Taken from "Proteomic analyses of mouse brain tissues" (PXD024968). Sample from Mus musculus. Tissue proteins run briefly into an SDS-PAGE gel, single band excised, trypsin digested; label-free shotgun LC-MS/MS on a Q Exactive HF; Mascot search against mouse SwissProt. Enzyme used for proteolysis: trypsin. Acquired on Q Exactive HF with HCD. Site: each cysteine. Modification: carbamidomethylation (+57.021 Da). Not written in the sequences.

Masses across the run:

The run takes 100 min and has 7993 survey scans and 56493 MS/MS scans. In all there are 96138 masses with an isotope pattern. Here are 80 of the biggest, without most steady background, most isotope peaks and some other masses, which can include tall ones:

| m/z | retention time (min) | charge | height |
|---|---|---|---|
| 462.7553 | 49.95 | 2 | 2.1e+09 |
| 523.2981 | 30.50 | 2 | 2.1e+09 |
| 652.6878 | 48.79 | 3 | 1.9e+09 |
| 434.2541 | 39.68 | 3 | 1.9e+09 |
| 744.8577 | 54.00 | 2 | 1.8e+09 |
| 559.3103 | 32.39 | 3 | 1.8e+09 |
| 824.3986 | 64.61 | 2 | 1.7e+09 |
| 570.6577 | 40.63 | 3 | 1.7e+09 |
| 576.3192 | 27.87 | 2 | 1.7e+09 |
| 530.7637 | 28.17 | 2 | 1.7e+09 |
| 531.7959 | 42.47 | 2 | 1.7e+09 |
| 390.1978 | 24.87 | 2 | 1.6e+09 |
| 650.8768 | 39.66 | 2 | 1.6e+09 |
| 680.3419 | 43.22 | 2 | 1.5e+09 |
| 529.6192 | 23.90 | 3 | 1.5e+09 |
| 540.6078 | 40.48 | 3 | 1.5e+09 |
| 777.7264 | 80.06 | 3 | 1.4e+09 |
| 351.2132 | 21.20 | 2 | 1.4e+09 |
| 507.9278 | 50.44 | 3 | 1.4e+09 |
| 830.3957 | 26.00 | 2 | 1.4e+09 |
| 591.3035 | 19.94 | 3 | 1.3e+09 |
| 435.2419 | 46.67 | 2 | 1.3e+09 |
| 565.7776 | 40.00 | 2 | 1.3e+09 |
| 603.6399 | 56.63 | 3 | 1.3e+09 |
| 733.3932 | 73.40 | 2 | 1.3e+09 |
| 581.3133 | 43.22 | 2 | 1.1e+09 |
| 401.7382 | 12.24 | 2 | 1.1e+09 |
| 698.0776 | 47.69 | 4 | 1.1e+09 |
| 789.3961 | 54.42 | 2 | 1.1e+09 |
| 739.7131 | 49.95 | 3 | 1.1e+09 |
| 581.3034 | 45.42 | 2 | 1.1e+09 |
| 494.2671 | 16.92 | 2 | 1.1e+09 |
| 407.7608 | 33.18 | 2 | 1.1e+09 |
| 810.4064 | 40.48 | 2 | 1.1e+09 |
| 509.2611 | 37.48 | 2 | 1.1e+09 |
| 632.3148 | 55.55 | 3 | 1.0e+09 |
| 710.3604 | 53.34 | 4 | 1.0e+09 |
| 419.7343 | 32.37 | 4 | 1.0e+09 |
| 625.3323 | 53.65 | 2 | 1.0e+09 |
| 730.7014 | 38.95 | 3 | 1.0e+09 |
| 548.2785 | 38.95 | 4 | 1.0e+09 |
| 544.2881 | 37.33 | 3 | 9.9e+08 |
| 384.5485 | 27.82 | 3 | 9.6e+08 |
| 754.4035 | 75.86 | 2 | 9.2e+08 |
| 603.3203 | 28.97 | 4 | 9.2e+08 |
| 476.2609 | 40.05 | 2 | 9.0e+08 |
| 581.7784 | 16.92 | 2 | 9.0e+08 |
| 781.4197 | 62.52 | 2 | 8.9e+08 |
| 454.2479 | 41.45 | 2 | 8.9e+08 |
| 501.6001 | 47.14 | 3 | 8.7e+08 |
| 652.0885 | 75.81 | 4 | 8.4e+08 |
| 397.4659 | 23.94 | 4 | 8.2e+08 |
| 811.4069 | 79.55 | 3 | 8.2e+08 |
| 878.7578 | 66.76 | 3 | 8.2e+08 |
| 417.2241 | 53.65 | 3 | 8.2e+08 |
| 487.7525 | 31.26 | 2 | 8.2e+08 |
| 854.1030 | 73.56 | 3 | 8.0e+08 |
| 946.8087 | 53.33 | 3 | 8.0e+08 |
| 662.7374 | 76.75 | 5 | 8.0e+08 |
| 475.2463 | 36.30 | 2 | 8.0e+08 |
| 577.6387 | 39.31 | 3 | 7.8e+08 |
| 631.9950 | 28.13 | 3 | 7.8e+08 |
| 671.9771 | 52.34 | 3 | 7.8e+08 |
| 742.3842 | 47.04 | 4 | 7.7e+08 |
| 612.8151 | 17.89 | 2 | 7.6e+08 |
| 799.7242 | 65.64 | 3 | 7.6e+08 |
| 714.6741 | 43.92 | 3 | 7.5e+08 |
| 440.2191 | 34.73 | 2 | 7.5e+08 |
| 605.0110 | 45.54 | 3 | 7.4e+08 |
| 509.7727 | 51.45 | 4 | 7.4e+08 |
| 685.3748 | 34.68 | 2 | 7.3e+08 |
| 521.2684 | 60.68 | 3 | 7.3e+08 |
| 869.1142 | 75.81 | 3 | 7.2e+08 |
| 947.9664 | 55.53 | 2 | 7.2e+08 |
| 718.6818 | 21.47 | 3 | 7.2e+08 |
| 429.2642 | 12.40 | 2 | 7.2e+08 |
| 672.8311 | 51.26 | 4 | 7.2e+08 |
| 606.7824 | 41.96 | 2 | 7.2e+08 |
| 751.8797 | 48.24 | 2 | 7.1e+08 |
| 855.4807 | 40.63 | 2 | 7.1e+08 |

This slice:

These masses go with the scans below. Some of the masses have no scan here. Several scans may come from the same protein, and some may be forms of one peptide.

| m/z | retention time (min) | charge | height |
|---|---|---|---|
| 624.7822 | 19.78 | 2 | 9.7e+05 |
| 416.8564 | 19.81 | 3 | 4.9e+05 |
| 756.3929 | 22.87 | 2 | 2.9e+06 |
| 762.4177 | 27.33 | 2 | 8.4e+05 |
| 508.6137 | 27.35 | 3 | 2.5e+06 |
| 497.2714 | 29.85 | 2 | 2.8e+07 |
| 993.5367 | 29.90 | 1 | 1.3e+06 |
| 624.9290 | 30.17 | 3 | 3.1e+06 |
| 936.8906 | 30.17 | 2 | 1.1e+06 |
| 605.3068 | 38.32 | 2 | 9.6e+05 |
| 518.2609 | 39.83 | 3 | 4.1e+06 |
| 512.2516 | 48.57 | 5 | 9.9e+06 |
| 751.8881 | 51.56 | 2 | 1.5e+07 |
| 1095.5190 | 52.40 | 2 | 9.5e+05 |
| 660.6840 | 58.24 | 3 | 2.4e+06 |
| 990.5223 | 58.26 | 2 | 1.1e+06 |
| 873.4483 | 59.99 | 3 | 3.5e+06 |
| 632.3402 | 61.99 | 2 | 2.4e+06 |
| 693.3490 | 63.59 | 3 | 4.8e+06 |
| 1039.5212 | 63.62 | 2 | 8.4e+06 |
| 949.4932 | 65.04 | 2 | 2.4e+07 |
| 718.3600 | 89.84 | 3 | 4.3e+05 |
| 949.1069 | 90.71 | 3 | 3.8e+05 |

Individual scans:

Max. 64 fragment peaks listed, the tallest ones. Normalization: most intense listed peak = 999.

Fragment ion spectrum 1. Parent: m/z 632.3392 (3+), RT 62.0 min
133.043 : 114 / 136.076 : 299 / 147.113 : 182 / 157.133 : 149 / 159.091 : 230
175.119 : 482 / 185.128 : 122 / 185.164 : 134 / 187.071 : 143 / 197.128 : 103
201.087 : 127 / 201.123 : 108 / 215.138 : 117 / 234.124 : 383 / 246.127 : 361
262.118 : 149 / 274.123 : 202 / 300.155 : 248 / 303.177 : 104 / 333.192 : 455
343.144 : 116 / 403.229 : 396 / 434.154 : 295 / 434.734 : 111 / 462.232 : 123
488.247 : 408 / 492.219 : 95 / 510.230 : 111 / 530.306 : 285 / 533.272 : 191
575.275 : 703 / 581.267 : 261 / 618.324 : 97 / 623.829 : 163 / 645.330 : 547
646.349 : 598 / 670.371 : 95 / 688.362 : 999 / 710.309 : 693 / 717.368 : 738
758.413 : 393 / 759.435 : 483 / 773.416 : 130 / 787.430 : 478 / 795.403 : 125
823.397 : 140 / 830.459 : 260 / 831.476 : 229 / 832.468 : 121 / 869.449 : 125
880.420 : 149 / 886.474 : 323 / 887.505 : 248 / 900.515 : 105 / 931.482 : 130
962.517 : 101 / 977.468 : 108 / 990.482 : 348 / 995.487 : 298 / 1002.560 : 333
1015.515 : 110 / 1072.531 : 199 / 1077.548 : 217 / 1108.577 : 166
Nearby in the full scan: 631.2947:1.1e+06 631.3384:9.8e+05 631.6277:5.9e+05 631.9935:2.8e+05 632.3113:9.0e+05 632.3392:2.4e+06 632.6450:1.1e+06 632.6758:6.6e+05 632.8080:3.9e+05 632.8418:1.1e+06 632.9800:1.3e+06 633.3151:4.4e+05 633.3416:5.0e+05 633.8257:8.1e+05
Best match: MKTISAYAELVISPSER [good]
Peak assignments: Y immonium 136.076 | y1 175.119 | a3 333.192 | y4 488.247 | y5 575.275 | y6 688.362 | y7 787.430 | b7 795.403 | y8 900.515 | b9-H2O 977.468 | b9 995.487 | b10 1108.577
Further peaks fit a co-eluting peptide: HADSVAELGEQIDNLQR/3 at m/z 632.31, with y2 303.177 | b5 510.230 | y4 530.306 | b6 581.267 | y5 645.330 | b7 710.309 | y6 758.413 | b8 823.397 | b9 880.420 | y7 886.474 | y8 1015.515 | y9 1072.531

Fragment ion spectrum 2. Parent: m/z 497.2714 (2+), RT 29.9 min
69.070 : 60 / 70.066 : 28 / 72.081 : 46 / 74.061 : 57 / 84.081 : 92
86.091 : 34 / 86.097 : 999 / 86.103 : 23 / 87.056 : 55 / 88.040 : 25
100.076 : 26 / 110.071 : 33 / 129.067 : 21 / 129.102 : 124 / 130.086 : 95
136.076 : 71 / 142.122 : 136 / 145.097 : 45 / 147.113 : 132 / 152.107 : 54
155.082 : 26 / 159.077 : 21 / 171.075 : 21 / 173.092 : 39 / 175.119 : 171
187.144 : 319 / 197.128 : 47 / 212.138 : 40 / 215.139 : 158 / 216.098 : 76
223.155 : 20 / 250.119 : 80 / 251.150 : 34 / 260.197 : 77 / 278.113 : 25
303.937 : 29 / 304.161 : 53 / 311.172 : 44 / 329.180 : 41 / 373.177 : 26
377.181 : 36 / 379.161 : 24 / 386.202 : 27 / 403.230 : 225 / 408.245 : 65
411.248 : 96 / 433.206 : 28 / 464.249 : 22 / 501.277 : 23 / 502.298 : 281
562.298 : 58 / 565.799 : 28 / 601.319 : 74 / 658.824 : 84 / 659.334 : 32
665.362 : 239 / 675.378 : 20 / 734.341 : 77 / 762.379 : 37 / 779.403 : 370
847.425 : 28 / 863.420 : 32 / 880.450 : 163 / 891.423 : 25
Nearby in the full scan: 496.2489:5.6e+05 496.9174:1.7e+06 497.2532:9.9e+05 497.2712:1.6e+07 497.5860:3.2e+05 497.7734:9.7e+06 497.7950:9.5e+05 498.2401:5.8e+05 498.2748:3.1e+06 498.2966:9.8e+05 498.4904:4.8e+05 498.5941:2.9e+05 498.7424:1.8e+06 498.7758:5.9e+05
Best match: ITNYVVER [firm]
Peak assignments: V immonium 72.081 | T immonium 74.061 | L/I immonium 86.097 | N immonium 87.056 | Y immonium 136.076 | y1 175.119 | a2 187.144 | b2-H2O 197.128 | b2 215.139 | int TN 216.098 | int NY-CO 250.119 | int NY 278.113 | y2 304.161 | b3-H2O 311.172 | b3 329.180 | int NYV 377.181 | int TNY 379.161 | y3-NH3 386.202 | y3 403.230 | y4 502.298 | y5 665.362 | y6-NH3 762.379 | y6 779.403 | y7-NH3 863.420 | y7 880.450

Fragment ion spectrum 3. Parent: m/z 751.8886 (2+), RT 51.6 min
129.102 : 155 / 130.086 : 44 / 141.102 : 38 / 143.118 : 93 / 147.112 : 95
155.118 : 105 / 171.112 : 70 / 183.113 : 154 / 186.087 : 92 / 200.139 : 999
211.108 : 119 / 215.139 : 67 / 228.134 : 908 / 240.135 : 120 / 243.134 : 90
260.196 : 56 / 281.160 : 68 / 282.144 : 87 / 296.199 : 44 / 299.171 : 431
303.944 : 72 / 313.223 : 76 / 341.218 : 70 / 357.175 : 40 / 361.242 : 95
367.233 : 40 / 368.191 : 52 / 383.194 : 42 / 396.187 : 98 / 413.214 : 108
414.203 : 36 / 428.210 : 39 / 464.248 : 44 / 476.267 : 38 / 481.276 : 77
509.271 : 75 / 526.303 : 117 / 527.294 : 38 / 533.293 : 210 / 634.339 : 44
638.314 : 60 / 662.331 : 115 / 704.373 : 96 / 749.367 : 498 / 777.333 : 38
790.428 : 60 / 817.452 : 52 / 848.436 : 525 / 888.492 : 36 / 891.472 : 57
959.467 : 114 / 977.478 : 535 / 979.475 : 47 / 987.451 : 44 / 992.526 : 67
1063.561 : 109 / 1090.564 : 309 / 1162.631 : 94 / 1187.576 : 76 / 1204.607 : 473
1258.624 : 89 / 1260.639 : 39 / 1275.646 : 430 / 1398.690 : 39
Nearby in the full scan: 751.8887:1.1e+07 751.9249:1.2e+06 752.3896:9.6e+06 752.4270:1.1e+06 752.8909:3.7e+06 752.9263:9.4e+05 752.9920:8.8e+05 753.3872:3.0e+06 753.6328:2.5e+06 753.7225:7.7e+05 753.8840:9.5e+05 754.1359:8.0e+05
Best match: NLANLEVSEGDTIK [firm]
Peak assignments: y1-H2O 129.102 | y1-NH3 130.086 | y1 147.112 | int AN 186.087 | a2 200.139 | b2-NH3 211.108 | int TI 215.139 | b2 228.134 | int LE 243.134 | y2 260.196 | b3-H2O 281.160 | b3-NH3 282.144 | b3 299.171 | int NLE 357.175 | y3 361.242 | b4-NH3 396.187 | b4 413.214 | y4 476.267 | b5-NH3 509.271 | b5 526.303 | y5 533.293 | y6 662.331 | y7 749.367 | y8 848.436 | y9-H2O 959.467 | y9 977.478 | y10 1090.564 | y11-NH3 1187.576 | y11 1204.607 | y12-NH3 1258.624 | y12 1275.646
Further peaks fit a co-eluting peptide: AVGIVATTGVSTEIGK/2 at m/z 751.92, with b2 171.112 | b4 341.218 | y6 634.339 | y8 790.428 | y9 891.472 | y10 992.526 | y11 1063.561 | y12 1162.631

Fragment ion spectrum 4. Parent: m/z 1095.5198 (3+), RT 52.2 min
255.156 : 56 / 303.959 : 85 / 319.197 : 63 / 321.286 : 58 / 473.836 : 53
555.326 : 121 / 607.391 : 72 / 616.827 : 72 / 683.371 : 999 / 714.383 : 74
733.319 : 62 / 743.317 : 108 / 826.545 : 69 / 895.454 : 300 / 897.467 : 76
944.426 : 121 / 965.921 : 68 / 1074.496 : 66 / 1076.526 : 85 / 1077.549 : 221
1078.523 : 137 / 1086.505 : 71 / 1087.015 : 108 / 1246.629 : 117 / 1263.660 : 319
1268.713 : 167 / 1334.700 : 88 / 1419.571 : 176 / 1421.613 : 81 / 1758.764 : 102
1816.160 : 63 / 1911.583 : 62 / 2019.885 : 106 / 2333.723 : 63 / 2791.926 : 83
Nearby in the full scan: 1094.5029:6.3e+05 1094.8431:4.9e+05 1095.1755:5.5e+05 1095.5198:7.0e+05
Best match: NKCGPGEPAYTDEPVNMSAPATVPDPPENVK as its M+3 isotope [tentative]
Peak assignments: y6 683.371 | b7 743.317 | y8 895.454 | y10-H2O 1077.549 | y12-NH3 1246.629 | y12 1263.660 | y13 1334.700 | b13 1419.571

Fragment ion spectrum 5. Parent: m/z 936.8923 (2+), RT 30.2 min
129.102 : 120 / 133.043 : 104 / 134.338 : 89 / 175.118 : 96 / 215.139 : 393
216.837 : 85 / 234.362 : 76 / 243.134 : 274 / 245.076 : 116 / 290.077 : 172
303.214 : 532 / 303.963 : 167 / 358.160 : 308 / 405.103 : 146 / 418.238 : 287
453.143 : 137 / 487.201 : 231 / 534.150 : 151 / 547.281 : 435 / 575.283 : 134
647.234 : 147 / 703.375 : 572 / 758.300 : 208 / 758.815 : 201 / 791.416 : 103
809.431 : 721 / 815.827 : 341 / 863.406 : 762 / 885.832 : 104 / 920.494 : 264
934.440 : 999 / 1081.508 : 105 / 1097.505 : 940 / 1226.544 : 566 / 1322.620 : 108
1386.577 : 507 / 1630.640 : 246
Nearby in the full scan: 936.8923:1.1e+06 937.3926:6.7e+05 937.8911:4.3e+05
Best match: LEDECEYACGVEDRK [firm]
Peak assignments: y1-H2O 129.102 | C(cam) immonium 133.043 | a2 215.139 | b2 243.134 | int ED 245.076 | y2 303.214 | b3 358.160 | y3 418.238 | int CEY 453.143 | b4 487.201 | int EDEC 534.150 | y4 547.281 | b5 647.234 | y6 703.375 | y13++ 815.827 | y7 863.406 | y8 934.440 | y9 1097.505 | y10 1226.544 | y11 1386.577 | y13 1630.640

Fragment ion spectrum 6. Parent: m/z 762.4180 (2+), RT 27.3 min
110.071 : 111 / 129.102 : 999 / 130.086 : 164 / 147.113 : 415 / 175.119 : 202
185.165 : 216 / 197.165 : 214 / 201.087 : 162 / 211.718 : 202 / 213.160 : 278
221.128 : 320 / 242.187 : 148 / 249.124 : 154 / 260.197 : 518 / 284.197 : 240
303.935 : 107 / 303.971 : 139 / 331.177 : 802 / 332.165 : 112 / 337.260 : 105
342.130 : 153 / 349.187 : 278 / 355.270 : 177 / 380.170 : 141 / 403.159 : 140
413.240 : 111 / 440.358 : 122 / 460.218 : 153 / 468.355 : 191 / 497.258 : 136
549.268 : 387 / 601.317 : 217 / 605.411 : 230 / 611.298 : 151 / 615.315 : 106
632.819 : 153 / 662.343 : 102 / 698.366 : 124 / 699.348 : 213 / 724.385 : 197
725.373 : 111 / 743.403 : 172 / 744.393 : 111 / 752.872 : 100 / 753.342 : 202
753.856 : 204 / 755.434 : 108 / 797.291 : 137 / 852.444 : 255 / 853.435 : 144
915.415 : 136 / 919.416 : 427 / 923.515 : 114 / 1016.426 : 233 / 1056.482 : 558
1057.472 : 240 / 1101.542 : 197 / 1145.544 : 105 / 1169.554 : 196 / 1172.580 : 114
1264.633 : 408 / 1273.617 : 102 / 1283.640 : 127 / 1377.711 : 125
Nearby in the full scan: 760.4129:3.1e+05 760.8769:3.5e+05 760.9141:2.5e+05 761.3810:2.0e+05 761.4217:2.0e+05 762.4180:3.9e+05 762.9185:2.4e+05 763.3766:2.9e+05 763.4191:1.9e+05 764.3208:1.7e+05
Best match: KLIIHGCTPEDIK [firm]
Peak assignments: H immonium 110.071 | y1-H2O 129.102 | y1-NH3 130.086 | y1 147.113 | b2 242.187 | y2 260.197 | b3-H2O 337.260 | int PED 342.130 | b3 355.270 | a4 440.358 | y8++ 460.218 | b4 468.355 | y5 601.317 | b5 605.411 | b11++ 632.819 | y12++ 698.366 | y8 919.416 | b8 923.515 | y9 1056.482 | y10 1169.554 | b11 1264.633 | b12 1377.711

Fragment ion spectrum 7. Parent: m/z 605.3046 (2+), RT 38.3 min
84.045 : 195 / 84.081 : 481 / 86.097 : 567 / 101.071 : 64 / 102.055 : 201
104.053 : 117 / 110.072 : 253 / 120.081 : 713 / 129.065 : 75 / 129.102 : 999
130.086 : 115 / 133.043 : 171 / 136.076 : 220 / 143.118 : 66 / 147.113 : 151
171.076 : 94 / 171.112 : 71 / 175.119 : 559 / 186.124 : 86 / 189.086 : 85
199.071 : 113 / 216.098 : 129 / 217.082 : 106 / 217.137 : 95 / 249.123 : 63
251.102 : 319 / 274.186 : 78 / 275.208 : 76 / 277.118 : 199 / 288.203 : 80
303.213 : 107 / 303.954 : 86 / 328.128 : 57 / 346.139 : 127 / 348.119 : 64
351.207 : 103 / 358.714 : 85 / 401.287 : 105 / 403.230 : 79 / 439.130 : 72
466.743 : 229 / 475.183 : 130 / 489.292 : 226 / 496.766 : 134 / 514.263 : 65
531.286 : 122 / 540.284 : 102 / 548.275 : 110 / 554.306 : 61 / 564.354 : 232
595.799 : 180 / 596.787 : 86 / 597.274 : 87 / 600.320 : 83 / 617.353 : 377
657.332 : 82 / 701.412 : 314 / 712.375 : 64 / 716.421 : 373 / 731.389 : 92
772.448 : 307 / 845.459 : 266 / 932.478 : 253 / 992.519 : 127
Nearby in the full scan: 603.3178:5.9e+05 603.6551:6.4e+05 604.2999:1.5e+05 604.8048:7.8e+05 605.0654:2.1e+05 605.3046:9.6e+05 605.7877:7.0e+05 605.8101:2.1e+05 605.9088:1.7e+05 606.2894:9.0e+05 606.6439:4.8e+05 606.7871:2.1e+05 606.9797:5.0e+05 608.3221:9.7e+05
Best match: ESFEVQWKR as its M+1 isotope [firm]
Peak assignments: E-H2O immonium 84.045 | K-NH3 immonium 84.081 | Q immonium 101.071 | a1 102.055 | F immonium 120.081 | y1 175.119 | a2 189.086 | b2-H2O 199.071 | b2 217.082 | y2 303.213 | b3-H2O 346.139 | y5++ 358.714 | b4-H2O 475.183 | y3 489.292 | y7++ 496.766 | y8-H2O++ 531.286 | y8++ 540.284 | precursor-H2O++ 595.799 | y4-NH3 600.320 | y4 617.353 | y5 716.421 | y6 845.459 | y7 992.519

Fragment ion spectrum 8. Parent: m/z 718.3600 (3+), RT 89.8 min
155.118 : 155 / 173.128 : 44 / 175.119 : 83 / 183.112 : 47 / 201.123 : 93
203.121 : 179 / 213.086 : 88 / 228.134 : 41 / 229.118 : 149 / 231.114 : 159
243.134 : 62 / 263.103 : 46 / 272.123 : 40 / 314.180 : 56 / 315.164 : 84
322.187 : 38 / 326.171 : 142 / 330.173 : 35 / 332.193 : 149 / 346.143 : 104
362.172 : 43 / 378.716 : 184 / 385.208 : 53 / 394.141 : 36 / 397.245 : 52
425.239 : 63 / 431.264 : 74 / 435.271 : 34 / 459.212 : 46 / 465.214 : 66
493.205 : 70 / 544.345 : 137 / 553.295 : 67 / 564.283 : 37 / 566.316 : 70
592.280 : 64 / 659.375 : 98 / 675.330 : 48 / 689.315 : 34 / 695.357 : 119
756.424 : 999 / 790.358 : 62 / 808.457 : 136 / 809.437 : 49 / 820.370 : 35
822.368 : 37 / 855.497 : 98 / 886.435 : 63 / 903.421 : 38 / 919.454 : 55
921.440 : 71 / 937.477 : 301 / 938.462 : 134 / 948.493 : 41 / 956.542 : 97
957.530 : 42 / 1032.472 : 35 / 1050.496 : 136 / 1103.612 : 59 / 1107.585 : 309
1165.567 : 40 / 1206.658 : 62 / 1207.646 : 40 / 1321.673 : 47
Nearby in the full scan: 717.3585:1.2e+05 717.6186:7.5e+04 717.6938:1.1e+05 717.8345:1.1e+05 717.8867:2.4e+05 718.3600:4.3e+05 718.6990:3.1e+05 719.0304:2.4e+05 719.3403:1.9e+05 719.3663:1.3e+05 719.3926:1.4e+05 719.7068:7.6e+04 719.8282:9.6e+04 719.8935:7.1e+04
Best match: VMDFVTDLEFTVPDLVQGK [good]
Peak assignments: int VT-CO 173.128 | int VT-H2O 183.112 | int VT 201.123 | a2 203.121 | int PD 213.086 | int VQ 228.134 | b2 231.114 | int LE 243.134 | int DF 263.103 | y3-H2O 314.180 | y3-NH3 315.164 | int PDL 326.171 | y3 332.193 | b3 346.143 | int DFV 362.172 | y7++ 378.716 | int MDF 394.141 | int VPDL 425.239 | y4 431.264 | int TDLE 459.212 | y5 544.345 | int PDLVQ 553.295 | a5 564.283 | b5 592.280 | y6 659.375 | y7 756.424 | y8 855.497 | b8-H2O 903.421 | b8 921.440 | y9 956.542 | b9-H2O 1032.472 | y10 1103.612
Further peaks fit a co-eluting peptide: LDVGLELEMLFR/2 at m/z 717.89, with y1 175.119 | b2 229.118 | y2 322.187 | b4 385.208 | y3 435.271 | y4 566.316 | y5 695.357 | y7 937.477 | y9 1107.585 | y10 1206.658

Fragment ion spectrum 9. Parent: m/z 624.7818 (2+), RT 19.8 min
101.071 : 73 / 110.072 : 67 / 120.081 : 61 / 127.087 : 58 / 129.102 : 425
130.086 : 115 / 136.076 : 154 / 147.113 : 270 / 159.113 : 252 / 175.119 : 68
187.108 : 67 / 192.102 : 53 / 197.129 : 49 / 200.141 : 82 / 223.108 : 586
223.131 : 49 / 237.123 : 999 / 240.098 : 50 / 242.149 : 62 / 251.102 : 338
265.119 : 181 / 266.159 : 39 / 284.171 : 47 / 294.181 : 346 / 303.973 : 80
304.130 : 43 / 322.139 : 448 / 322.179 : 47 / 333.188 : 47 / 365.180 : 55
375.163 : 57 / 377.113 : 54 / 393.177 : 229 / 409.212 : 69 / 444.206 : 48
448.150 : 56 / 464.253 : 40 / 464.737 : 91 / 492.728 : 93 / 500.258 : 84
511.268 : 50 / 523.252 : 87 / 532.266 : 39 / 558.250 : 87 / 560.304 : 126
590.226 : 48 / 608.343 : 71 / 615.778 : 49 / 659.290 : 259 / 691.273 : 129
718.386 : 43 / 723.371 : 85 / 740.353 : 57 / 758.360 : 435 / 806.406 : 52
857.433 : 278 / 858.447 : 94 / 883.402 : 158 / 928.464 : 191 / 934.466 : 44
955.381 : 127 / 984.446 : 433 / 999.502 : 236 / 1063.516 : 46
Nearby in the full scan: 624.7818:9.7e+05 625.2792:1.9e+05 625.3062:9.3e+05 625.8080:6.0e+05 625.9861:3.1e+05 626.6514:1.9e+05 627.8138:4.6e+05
Best match: TYTCDAKDFK [firm]
Peak assignments: F immonium 120.081 | y1-H2O 129.102 | y1-NH3 130.086 | Y immonium 136.076 | y1 147.113 | a2 237.123 | b2 265.119 | y2 294.181 | int TCD 377.113 | y3 409.212 | int TCDA 448.150 | y8++ 492.728 | y5 608.343 | precursor-H2O++ 615.778 | y6 723.371 | y7 883.402 | b8 955.381 | y8 984.446
Further peaks fit a co-eluting peptide: SYAAVVTNCHK/2 at m/z 625.30, with b2 251.102 | y2 284.171 | b3 322.139 | b4 393.177 | y3 444.206 | y4 558.250 | y6 758.360 | b8 806.406 | y7 857.433 | y8 928.464 | y9 999.502

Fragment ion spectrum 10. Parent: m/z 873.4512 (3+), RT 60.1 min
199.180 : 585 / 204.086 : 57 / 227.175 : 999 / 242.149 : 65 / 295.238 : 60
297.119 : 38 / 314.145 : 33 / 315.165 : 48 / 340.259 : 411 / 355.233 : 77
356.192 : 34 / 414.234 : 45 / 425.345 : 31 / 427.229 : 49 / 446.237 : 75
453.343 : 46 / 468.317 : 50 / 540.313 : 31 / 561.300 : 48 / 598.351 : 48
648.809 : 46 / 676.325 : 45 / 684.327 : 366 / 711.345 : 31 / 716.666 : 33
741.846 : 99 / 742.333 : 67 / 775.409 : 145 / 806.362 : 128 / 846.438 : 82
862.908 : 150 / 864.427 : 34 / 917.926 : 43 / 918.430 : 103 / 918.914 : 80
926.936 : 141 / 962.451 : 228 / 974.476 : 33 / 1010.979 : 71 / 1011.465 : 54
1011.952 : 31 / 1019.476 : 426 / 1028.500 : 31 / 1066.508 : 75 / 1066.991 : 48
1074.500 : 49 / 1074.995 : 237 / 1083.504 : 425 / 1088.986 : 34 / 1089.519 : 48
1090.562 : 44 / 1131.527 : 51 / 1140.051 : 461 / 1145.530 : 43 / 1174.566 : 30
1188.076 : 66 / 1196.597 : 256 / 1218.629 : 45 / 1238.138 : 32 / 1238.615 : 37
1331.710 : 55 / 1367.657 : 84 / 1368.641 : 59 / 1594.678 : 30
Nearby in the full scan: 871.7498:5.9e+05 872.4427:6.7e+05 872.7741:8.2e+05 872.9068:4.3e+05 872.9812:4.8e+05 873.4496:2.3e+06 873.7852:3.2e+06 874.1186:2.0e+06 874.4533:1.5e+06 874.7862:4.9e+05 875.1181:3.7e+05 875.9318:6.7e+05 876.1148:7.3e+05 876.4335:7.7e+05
Best match: ILIIQNAQLEDAGSYNCRLPSSR [firm]
Peak assignments: a2 199.180 | b2 227.175 | int IQ 242.149 | int QNA 314.145 | b3 340.259 | int IIQ 355.233 | int IQN 356.192 | int IQNA 427.229 | y4 446.237 | b4 453.343 | int LIIQ 468.317 | y11++ 648.809 | y12++ 684.327 | y13++ 741.846 | y14++ 806.362 | y15++ 862.908 | y16-H2O++ 917.926 | y16-NH3++ 918.430 | y16++ 926.936 | y17++ 962.451 | y18-NH3++ 1010.979 | y18++ 1019.476 | y19-H2O++ 1074.500 | y19-NH3++ 1074.995 | y19++ 1083.504 | y20-NH3++ 1131.527 | y20++ 1140.051 | y21-NH3++ 1188.076 | y21++ 1196.597 | y12 1367.657 | y14-NH3 1594.678

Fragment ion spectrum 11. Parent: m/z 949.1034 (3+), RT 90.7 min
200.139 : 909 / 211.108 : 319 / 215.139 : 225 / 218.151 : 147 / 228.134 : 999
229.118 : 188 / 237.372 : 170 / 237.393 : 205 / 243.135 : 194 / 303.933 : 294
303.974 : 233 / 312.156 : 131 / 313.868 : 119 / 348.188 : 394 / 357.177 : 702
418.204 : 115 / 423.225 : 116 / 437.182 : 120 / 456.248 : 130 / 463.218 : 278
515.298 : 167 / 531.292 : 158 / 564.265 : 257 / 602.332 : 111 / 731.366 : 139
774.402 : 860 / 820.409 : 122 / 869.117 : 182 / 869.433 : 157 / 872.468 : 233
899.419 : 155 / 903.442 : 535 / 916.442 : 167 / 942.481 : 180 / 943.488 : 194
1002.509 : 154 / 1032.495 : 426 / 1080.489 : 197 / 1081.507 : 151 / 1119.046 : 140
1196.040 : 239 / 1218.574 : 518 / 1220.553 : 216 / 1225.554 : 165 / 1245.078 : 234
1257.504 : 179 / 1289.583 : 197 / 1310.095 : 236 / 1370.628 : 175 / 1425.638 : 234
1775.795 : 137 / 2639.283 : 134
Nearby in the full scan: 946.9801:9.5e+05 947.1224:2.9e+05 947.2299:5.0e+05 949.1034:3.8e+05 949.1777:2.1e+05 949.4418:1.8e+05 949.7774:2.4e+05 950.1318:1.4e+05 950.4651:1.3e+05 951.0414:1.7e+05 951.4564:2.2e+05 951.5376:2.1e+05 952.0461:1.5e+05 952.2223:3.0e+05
Best match: NLEVTETFDGEVSLAWEEPLTDGGSK and a sodium ion in place of a proton (+21.982 Da), position not fixed by the fragments [good]
Peak assignments: a2 200.139 | b2-NH3 211.108 | int LT 215.139 | b2 228.134 | int EV 229.118 | int LE 243.135 | y4 348.188 | b3 357.177 | b4 456.248 | y5 463.218 | y6 564.265 | y8 774.402 | y9 903.442 | b8-H2O 916.442 | y10 1032.495 | y20++ 1080.489 | y11 1218.574 | y23++ 1245.078 | b11 1257.504 | y12 1289.583 | b13-H2O 1425.638

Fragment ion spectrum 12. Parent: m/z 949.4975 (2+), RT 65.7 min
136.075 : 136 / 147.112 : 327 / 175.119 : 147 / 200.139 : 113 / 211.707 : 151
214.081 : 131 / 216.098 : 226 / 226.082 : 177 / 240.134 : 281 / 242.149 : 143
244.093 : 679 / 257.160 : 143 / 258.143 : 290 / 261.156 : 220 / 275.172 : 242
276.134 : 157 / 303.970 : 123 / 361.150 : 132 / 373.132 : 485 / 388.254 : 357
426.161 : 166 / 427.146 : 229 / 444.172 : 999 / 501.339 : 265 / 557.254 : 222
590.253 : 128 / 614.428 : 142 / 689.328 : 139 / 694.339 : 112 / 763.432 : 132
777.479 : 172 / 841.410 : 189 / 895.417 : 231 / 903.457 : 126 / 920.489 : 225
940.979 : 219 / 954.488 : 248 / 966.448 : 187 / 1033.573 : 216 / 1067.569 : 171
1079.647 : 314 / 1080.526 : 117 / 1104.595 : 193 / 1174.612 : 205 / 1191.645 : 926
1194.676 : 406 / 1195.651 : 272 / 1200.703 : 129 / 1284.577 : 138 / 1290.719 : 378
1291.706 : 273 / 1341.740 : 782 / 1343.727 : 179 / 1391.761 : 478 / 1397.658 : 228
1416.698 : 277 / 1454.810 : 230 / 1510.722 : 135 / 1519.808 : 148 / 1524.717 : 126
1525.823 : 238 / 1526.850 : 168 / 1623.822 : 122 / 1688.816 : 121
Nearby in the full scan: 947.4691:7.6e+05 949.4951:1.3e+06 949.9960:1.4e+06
Best match: NEEAIFDSSKYIILQK [firm]
Peak assignments: Y immonium 136.075 | y1 147.112 | a2 216.098 | b2-H2O 226.082 | int LQ 242.149 | b2 244.093 | y2-H2O 257.160 | y2-NH3 258.143 | y2 275.172 | b3 373.132 | y3 388.254 | b4-H2O 426.161 | b4-NH3 427.146 | b4 444.172 | y4 501.339 | b5 557.254 | y5 614.428 | y13++ 763.432 | y6 777.479 | precursor-NH3++ 940.979 | y9 1079.647 | y10 1194.676 | b11 1284.577 | y11 1341.740 | b12 1397.658 | y12 1454.810 | b13 1510.722 | b14 1623.822
Further peaks fit a co-eluting peptide: GSSFQTVSALFRENLNK/2 at m/z 949.49, with y2 261.156 | y7 920.489 | y8 1033.573 | y10 1191.645 | y11 1290.719 | y12 1391.761

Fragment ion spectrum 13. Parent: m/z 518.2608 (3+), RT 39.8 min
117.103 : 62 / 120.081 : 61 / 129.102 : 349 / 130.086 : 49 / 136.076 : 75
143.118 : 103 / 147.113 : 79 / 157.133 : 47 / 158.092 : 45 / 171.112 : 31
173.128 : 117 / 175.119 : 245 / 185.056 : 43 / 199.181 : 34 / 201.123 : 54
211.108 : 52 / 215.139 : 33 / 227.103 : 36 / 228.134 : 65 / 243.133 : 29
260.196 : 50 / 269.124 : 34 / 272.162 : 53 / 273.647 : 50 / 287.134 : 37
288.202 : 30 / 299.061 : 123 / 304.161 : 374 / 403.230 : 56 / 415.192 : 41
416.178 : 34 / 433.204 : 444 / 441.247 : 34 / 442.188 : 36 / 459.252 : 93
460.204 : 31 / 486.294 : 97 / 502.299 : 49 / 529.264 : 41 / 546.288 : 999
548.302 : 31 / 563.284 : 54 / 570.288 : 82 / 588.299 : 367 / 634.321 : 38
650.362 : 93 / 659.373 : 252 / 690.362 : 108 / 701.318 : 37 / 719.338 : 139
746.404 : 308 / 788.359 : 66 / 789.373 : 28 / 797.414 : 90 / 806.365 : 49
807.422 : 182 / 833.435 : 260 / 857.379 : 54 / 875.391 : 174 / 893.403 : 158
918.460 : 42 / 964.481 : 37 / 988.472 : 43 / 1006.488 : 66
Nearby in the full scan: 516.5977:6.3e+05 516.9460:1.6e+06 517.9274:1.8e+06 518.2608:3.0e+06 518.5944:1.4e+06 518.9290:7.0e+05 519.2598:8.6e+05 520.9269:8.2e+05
Compared with scan 2, the neutral mass is about 559.23 Da heavier. Shared peaks include that scan's y1, y2, y3 and y4.
Best match: DDGGSKITNYVVER [good]
Peak assignments: Y immonium 136.076 | y1-NH3 158.092 | y1 175.119 | y2-NH3 287.134 | y2 304.161 | y3 403.230 | y4 502.299

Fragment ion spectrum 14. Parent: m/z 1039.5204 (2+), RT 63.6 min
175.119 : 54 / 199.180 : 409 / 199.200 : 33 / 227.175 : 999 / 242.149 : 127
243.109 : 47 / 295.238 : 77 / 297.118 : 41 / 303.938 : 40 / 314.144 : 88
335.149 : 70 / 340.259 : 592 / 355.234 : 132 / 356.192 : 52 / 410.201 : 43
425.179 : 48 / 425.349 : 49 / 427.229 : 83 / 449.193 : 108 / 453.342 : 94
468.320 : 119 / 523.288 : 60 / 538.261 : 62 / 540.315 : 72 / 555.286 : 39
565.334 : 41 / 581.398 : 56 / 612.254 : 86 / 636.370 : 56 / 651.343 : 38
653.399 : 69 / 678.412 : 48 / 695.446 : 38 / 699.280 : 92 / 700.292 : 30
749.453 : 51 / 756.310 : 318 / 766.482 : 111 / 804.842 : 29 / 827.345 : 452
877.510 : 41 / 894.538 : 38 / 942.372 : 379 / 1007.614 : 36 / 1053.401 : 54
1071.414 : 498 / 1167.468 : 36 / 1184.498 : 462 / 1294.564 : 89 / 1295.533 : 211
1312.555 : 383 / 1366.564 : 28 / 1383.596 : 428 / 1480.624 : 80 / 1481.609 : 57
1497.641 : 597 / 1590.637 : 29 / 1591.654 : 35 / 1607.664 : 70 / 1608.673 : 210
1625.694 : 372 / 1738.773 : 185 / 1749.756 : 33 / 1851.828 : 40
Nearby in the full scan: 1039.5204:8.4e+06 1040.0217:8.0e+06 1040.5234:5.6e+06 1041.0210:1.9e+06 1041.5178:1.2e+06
Compared with scan 10, the neutral mass is about 540.31 Da lighter. Recurring here: scan 10's b2, b3 and b4. Moved by the same mass: that scan's y12 to 827.345 (y7 here).
Best match: ILIIQNAQLEDAGSYNCR [firm]
Peak assignments: y1 175.119 | a2 199.180 | b2 227.175 | int IQ 242.149 | int QN 243.109 | int QNA 314.144 | y2 335.149 | b3 340.259 | int IIQ 355.234 | int IQN 356.192 | a4 425.349 | int IQNA 427.229 | y3 449.193 | b4 453.342 | int LIIQ 468.320 | b5 581.398 | y4 612.254 | b6-NH3 678.412 | b6 695.446 | y5 699.280 | b7-NH3 749.453 | y6 756.310 | b7 766.482 | y14-NH3++ 804.842 | y7 827.345 | b8-NH3 877.510 | b8 894.538 | y8 942.372 | b9 1007.614 | y9-H2O 1053.401 | y9 1071.414 | y10-NH3 1167.468 | y10 1184.498 | y11-NH3 1295.533 | y11 1312.555 | y12-NH3 1366.564 | y12 1383.596 | y13 1497.641 | y14-NH3 1608.673 | y14 1625.694 | y15 1738.773

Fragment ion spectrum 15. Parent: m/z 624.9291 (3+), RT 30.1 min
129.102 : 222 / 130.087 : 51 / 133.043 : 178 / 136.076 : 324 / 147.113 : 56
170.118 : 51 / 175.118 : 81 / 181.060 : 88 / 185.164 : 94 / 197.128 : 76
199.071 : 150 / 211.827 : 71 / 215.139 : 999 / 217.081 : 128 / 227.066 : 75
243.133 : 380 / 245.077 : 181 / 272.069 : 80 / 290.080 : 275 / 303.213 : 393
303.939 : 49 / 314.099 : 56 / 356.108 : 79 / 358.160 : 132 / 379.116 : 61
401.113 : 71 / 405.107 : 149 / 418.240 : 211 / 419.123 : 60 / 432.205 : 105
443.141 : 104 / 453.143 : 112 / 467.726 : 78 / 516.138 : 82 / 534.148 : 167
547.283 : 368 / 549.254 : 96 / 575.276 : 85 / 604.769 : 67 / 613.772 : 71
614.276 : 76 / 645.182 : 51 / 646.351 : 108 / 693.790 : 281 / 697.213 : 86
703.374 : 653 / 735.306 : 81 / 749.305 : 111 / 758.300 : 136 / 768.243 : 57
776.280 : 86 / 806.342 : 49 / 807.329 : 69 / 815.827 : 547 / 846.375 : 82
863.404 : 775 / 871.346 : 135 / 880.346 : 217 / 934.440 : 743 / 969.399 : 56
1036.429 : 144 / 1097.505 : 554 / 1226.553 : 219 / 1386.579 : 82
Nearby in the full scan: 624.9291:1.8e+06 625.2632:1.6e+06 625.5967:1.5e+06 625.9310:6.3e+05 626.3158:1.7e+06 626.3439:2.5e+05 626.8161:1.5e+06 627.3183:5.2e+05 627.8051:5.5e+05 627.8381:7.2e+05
Same neutral mass as scan 5, at another charge and at about the same time. The peaks in common include that scan's y4, y6, y7, y8, y9, y10, y11 and y13++.
Best match: LEDECEYACGVEDRK [firm]
Peak assignments: y1-H2O 129.102 | y1-NH3 130.087 | C(cam) immonium 133.043 | Y immonium 136.076 | y1 147.113 | a2 215.139 | int ED-CO 217.081 | int ED-H2O 227.066 | b2 243.133 | int ED 245.077 | int EC-H2O 272.069 | int EC 290.080 | y2 303.213 | b3 358.160 | int ECE-H2O 401.113 | int DEC 405.107 | y3 418.240 | int ECE 419.123 | y7++ 432.205 | int CEY 453.143 | y8++ 467.726 | int EDEC 534.148 | y4 547.283 | y9++ 549.254 | y10-H2O++ 604.769 | y10++ 613.772 | y10++ 13C 614.276 | y5 646.351 | y11++ 693.790 | y6 703.374 | y12-H2O++ 749.305 | b6 776.280 | y13++ 815.827 | y7-NH3 846.375 | y7 863.404 | y14-H2O++ 871.346 | y14++ 880.346 | y8 934.440 | y9 1097.505 | y10 1226.553 | y11 1386.579

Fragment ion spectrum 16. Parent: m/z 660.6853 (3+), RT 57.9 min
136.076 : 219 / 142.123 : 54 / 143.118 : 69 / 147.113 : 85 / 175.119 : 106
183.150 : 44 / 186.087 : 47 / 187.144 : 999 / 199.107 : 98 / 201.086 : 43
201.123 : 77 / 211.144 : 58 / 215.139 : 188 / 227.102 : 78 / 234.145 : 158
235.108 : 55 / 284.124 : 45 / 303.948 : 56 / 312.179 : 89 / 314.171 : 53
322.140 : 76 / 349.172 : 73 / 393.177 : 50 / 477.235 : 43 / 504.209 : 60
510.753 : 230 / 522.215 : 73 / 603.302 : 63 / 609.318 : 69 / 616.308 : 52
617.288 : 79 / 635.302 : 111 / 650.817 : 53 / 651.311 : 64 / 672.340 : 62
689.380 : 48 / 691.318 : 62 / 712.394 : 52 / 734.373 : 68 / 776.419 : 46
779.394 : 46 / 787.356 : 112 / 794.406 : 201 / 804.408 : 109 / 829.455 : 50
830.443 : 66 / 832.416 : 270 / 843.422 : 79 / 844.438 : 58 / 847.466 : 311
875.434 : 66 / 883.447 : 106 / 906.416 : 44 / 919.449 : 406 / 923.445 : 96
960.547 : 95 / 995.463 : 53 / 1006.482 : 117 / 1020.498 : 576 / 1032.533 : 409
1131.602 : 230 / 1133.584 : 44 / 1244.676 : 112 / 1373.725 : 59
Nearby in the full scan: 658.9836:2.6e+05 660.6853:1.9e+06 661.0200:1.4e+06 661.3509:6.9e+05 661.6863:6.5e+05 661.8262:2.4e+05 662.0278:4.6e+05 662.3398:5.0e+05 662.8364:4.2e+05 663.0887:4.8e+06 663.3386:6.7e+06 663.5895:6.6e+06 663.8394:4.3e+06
Best match: TISAYAELVISPSERTDK [good]
Peak assignments: Y immonium 136.076 | y1 147.113 | a2 187.144 | int AE 201.086 | int IS 201.123 | b2 215.139 | int AY 235.108 | int AEL 314.171 | int SAY 322.140 | int SAYA 393.177 | int YAEL 477.235 | y14++ 804.408 | y7 832.416 | y16++ 883.447 | y8 919.449 | y9 1032.533 | y10 1131.602 | y11 1244.676 | y12 1373.725
Further peaks fit a co-eluting peptide: YKVLNASAIPEGQFIDSK/3 at m/z 660.68, with y2 234.145 | y3 349.172 | y7 794.406 | b8 847.466 | y8 923.445 | b9 960.547 | y9 1020.498 | y10 1133.584

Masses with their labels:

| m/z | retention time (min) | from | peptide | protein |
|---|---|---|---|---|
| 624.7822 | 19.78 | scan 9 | TYTCDAKDFK | Ttn |
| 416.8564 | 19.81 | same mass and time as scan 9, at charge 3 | TYTCDAKDFK | Ttn |
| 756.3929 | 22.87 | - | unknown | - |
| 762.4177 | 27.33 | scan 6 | KLIIHGCTPEDIK | Ttn |
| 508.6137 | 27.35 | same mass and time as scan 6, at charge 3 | KLIIHGCTPEDIK | Ttn |
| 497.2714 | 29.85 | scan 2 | ITNYVVER | Ttn |
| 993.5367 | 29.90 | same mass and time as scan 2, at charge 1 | ITNYVVER | Ttn |
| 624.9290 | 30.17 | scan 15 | LEDECEYACGVEDRK | Ttn |
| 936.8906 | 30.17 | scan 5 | LEDECEYACGVEDRK | Ttn |
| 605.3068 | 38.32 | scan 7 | ESFEVQWKR as its M+1 isotope | Ttn |
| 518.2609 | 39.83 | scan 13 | DDGGSKITNYVVER | Ttn |
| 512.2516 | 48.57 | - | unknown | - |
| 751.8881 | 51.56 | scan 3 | NLANLEVSEGDTIK | Ttn |
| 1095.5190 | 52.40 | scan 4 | NKCGPGEPAYTDEPVNMSAPATVPDPPENVK as its M+3 isotope (uncertain) | Ttn, if the peptide is right |
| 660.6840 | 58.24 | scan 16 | TISAYAELVISPSERTDK | Ttn |
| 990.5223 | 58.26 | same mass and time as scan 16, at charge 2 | TISAYAELVISPSERTDK | Ttn |
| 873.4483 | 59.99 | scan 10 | ILIIQNAQLEDAGSYNCRLPSSR | Ttn |
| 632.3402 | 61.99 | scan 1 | MKTISAYAELVISPSER | Ttn |
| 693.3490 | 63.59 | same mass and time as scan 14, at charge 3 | ILIIQNAQLEDAGSYNCR | Ttn |
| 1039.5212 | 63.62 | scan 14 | ILIIQNAQLEDAGSYNCR | Ttn |
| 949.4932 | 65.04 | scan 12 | NEEAIFDSSKYIILQK | Ttn |
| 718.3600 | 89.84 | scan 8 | VMDFVTDLEFTVPDLVQGK | Ttn |
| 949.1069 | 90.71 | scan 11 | NLEVTETFDGEVSLAWEEPLTDGGSK + a sodium ion in place of a proton (+21.982 Da) (site open) | Ttn |

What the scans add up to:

- Scans 1, 2, 3, 5, 6, 7, 8, 9, 10, 11, 12, 13, 14, 15 and 16: 14 peptides of Titin (Ttn, A2ASS6). These scans cover residues 14129-14151, 14257-14270, 14307-14329, 14367-14375, 14464-14479, 14675-14689, 14884-14909, 15232-15251, 15326-15344 and 15598-15611 of its 35213 residues. Scan 4 may belong here too.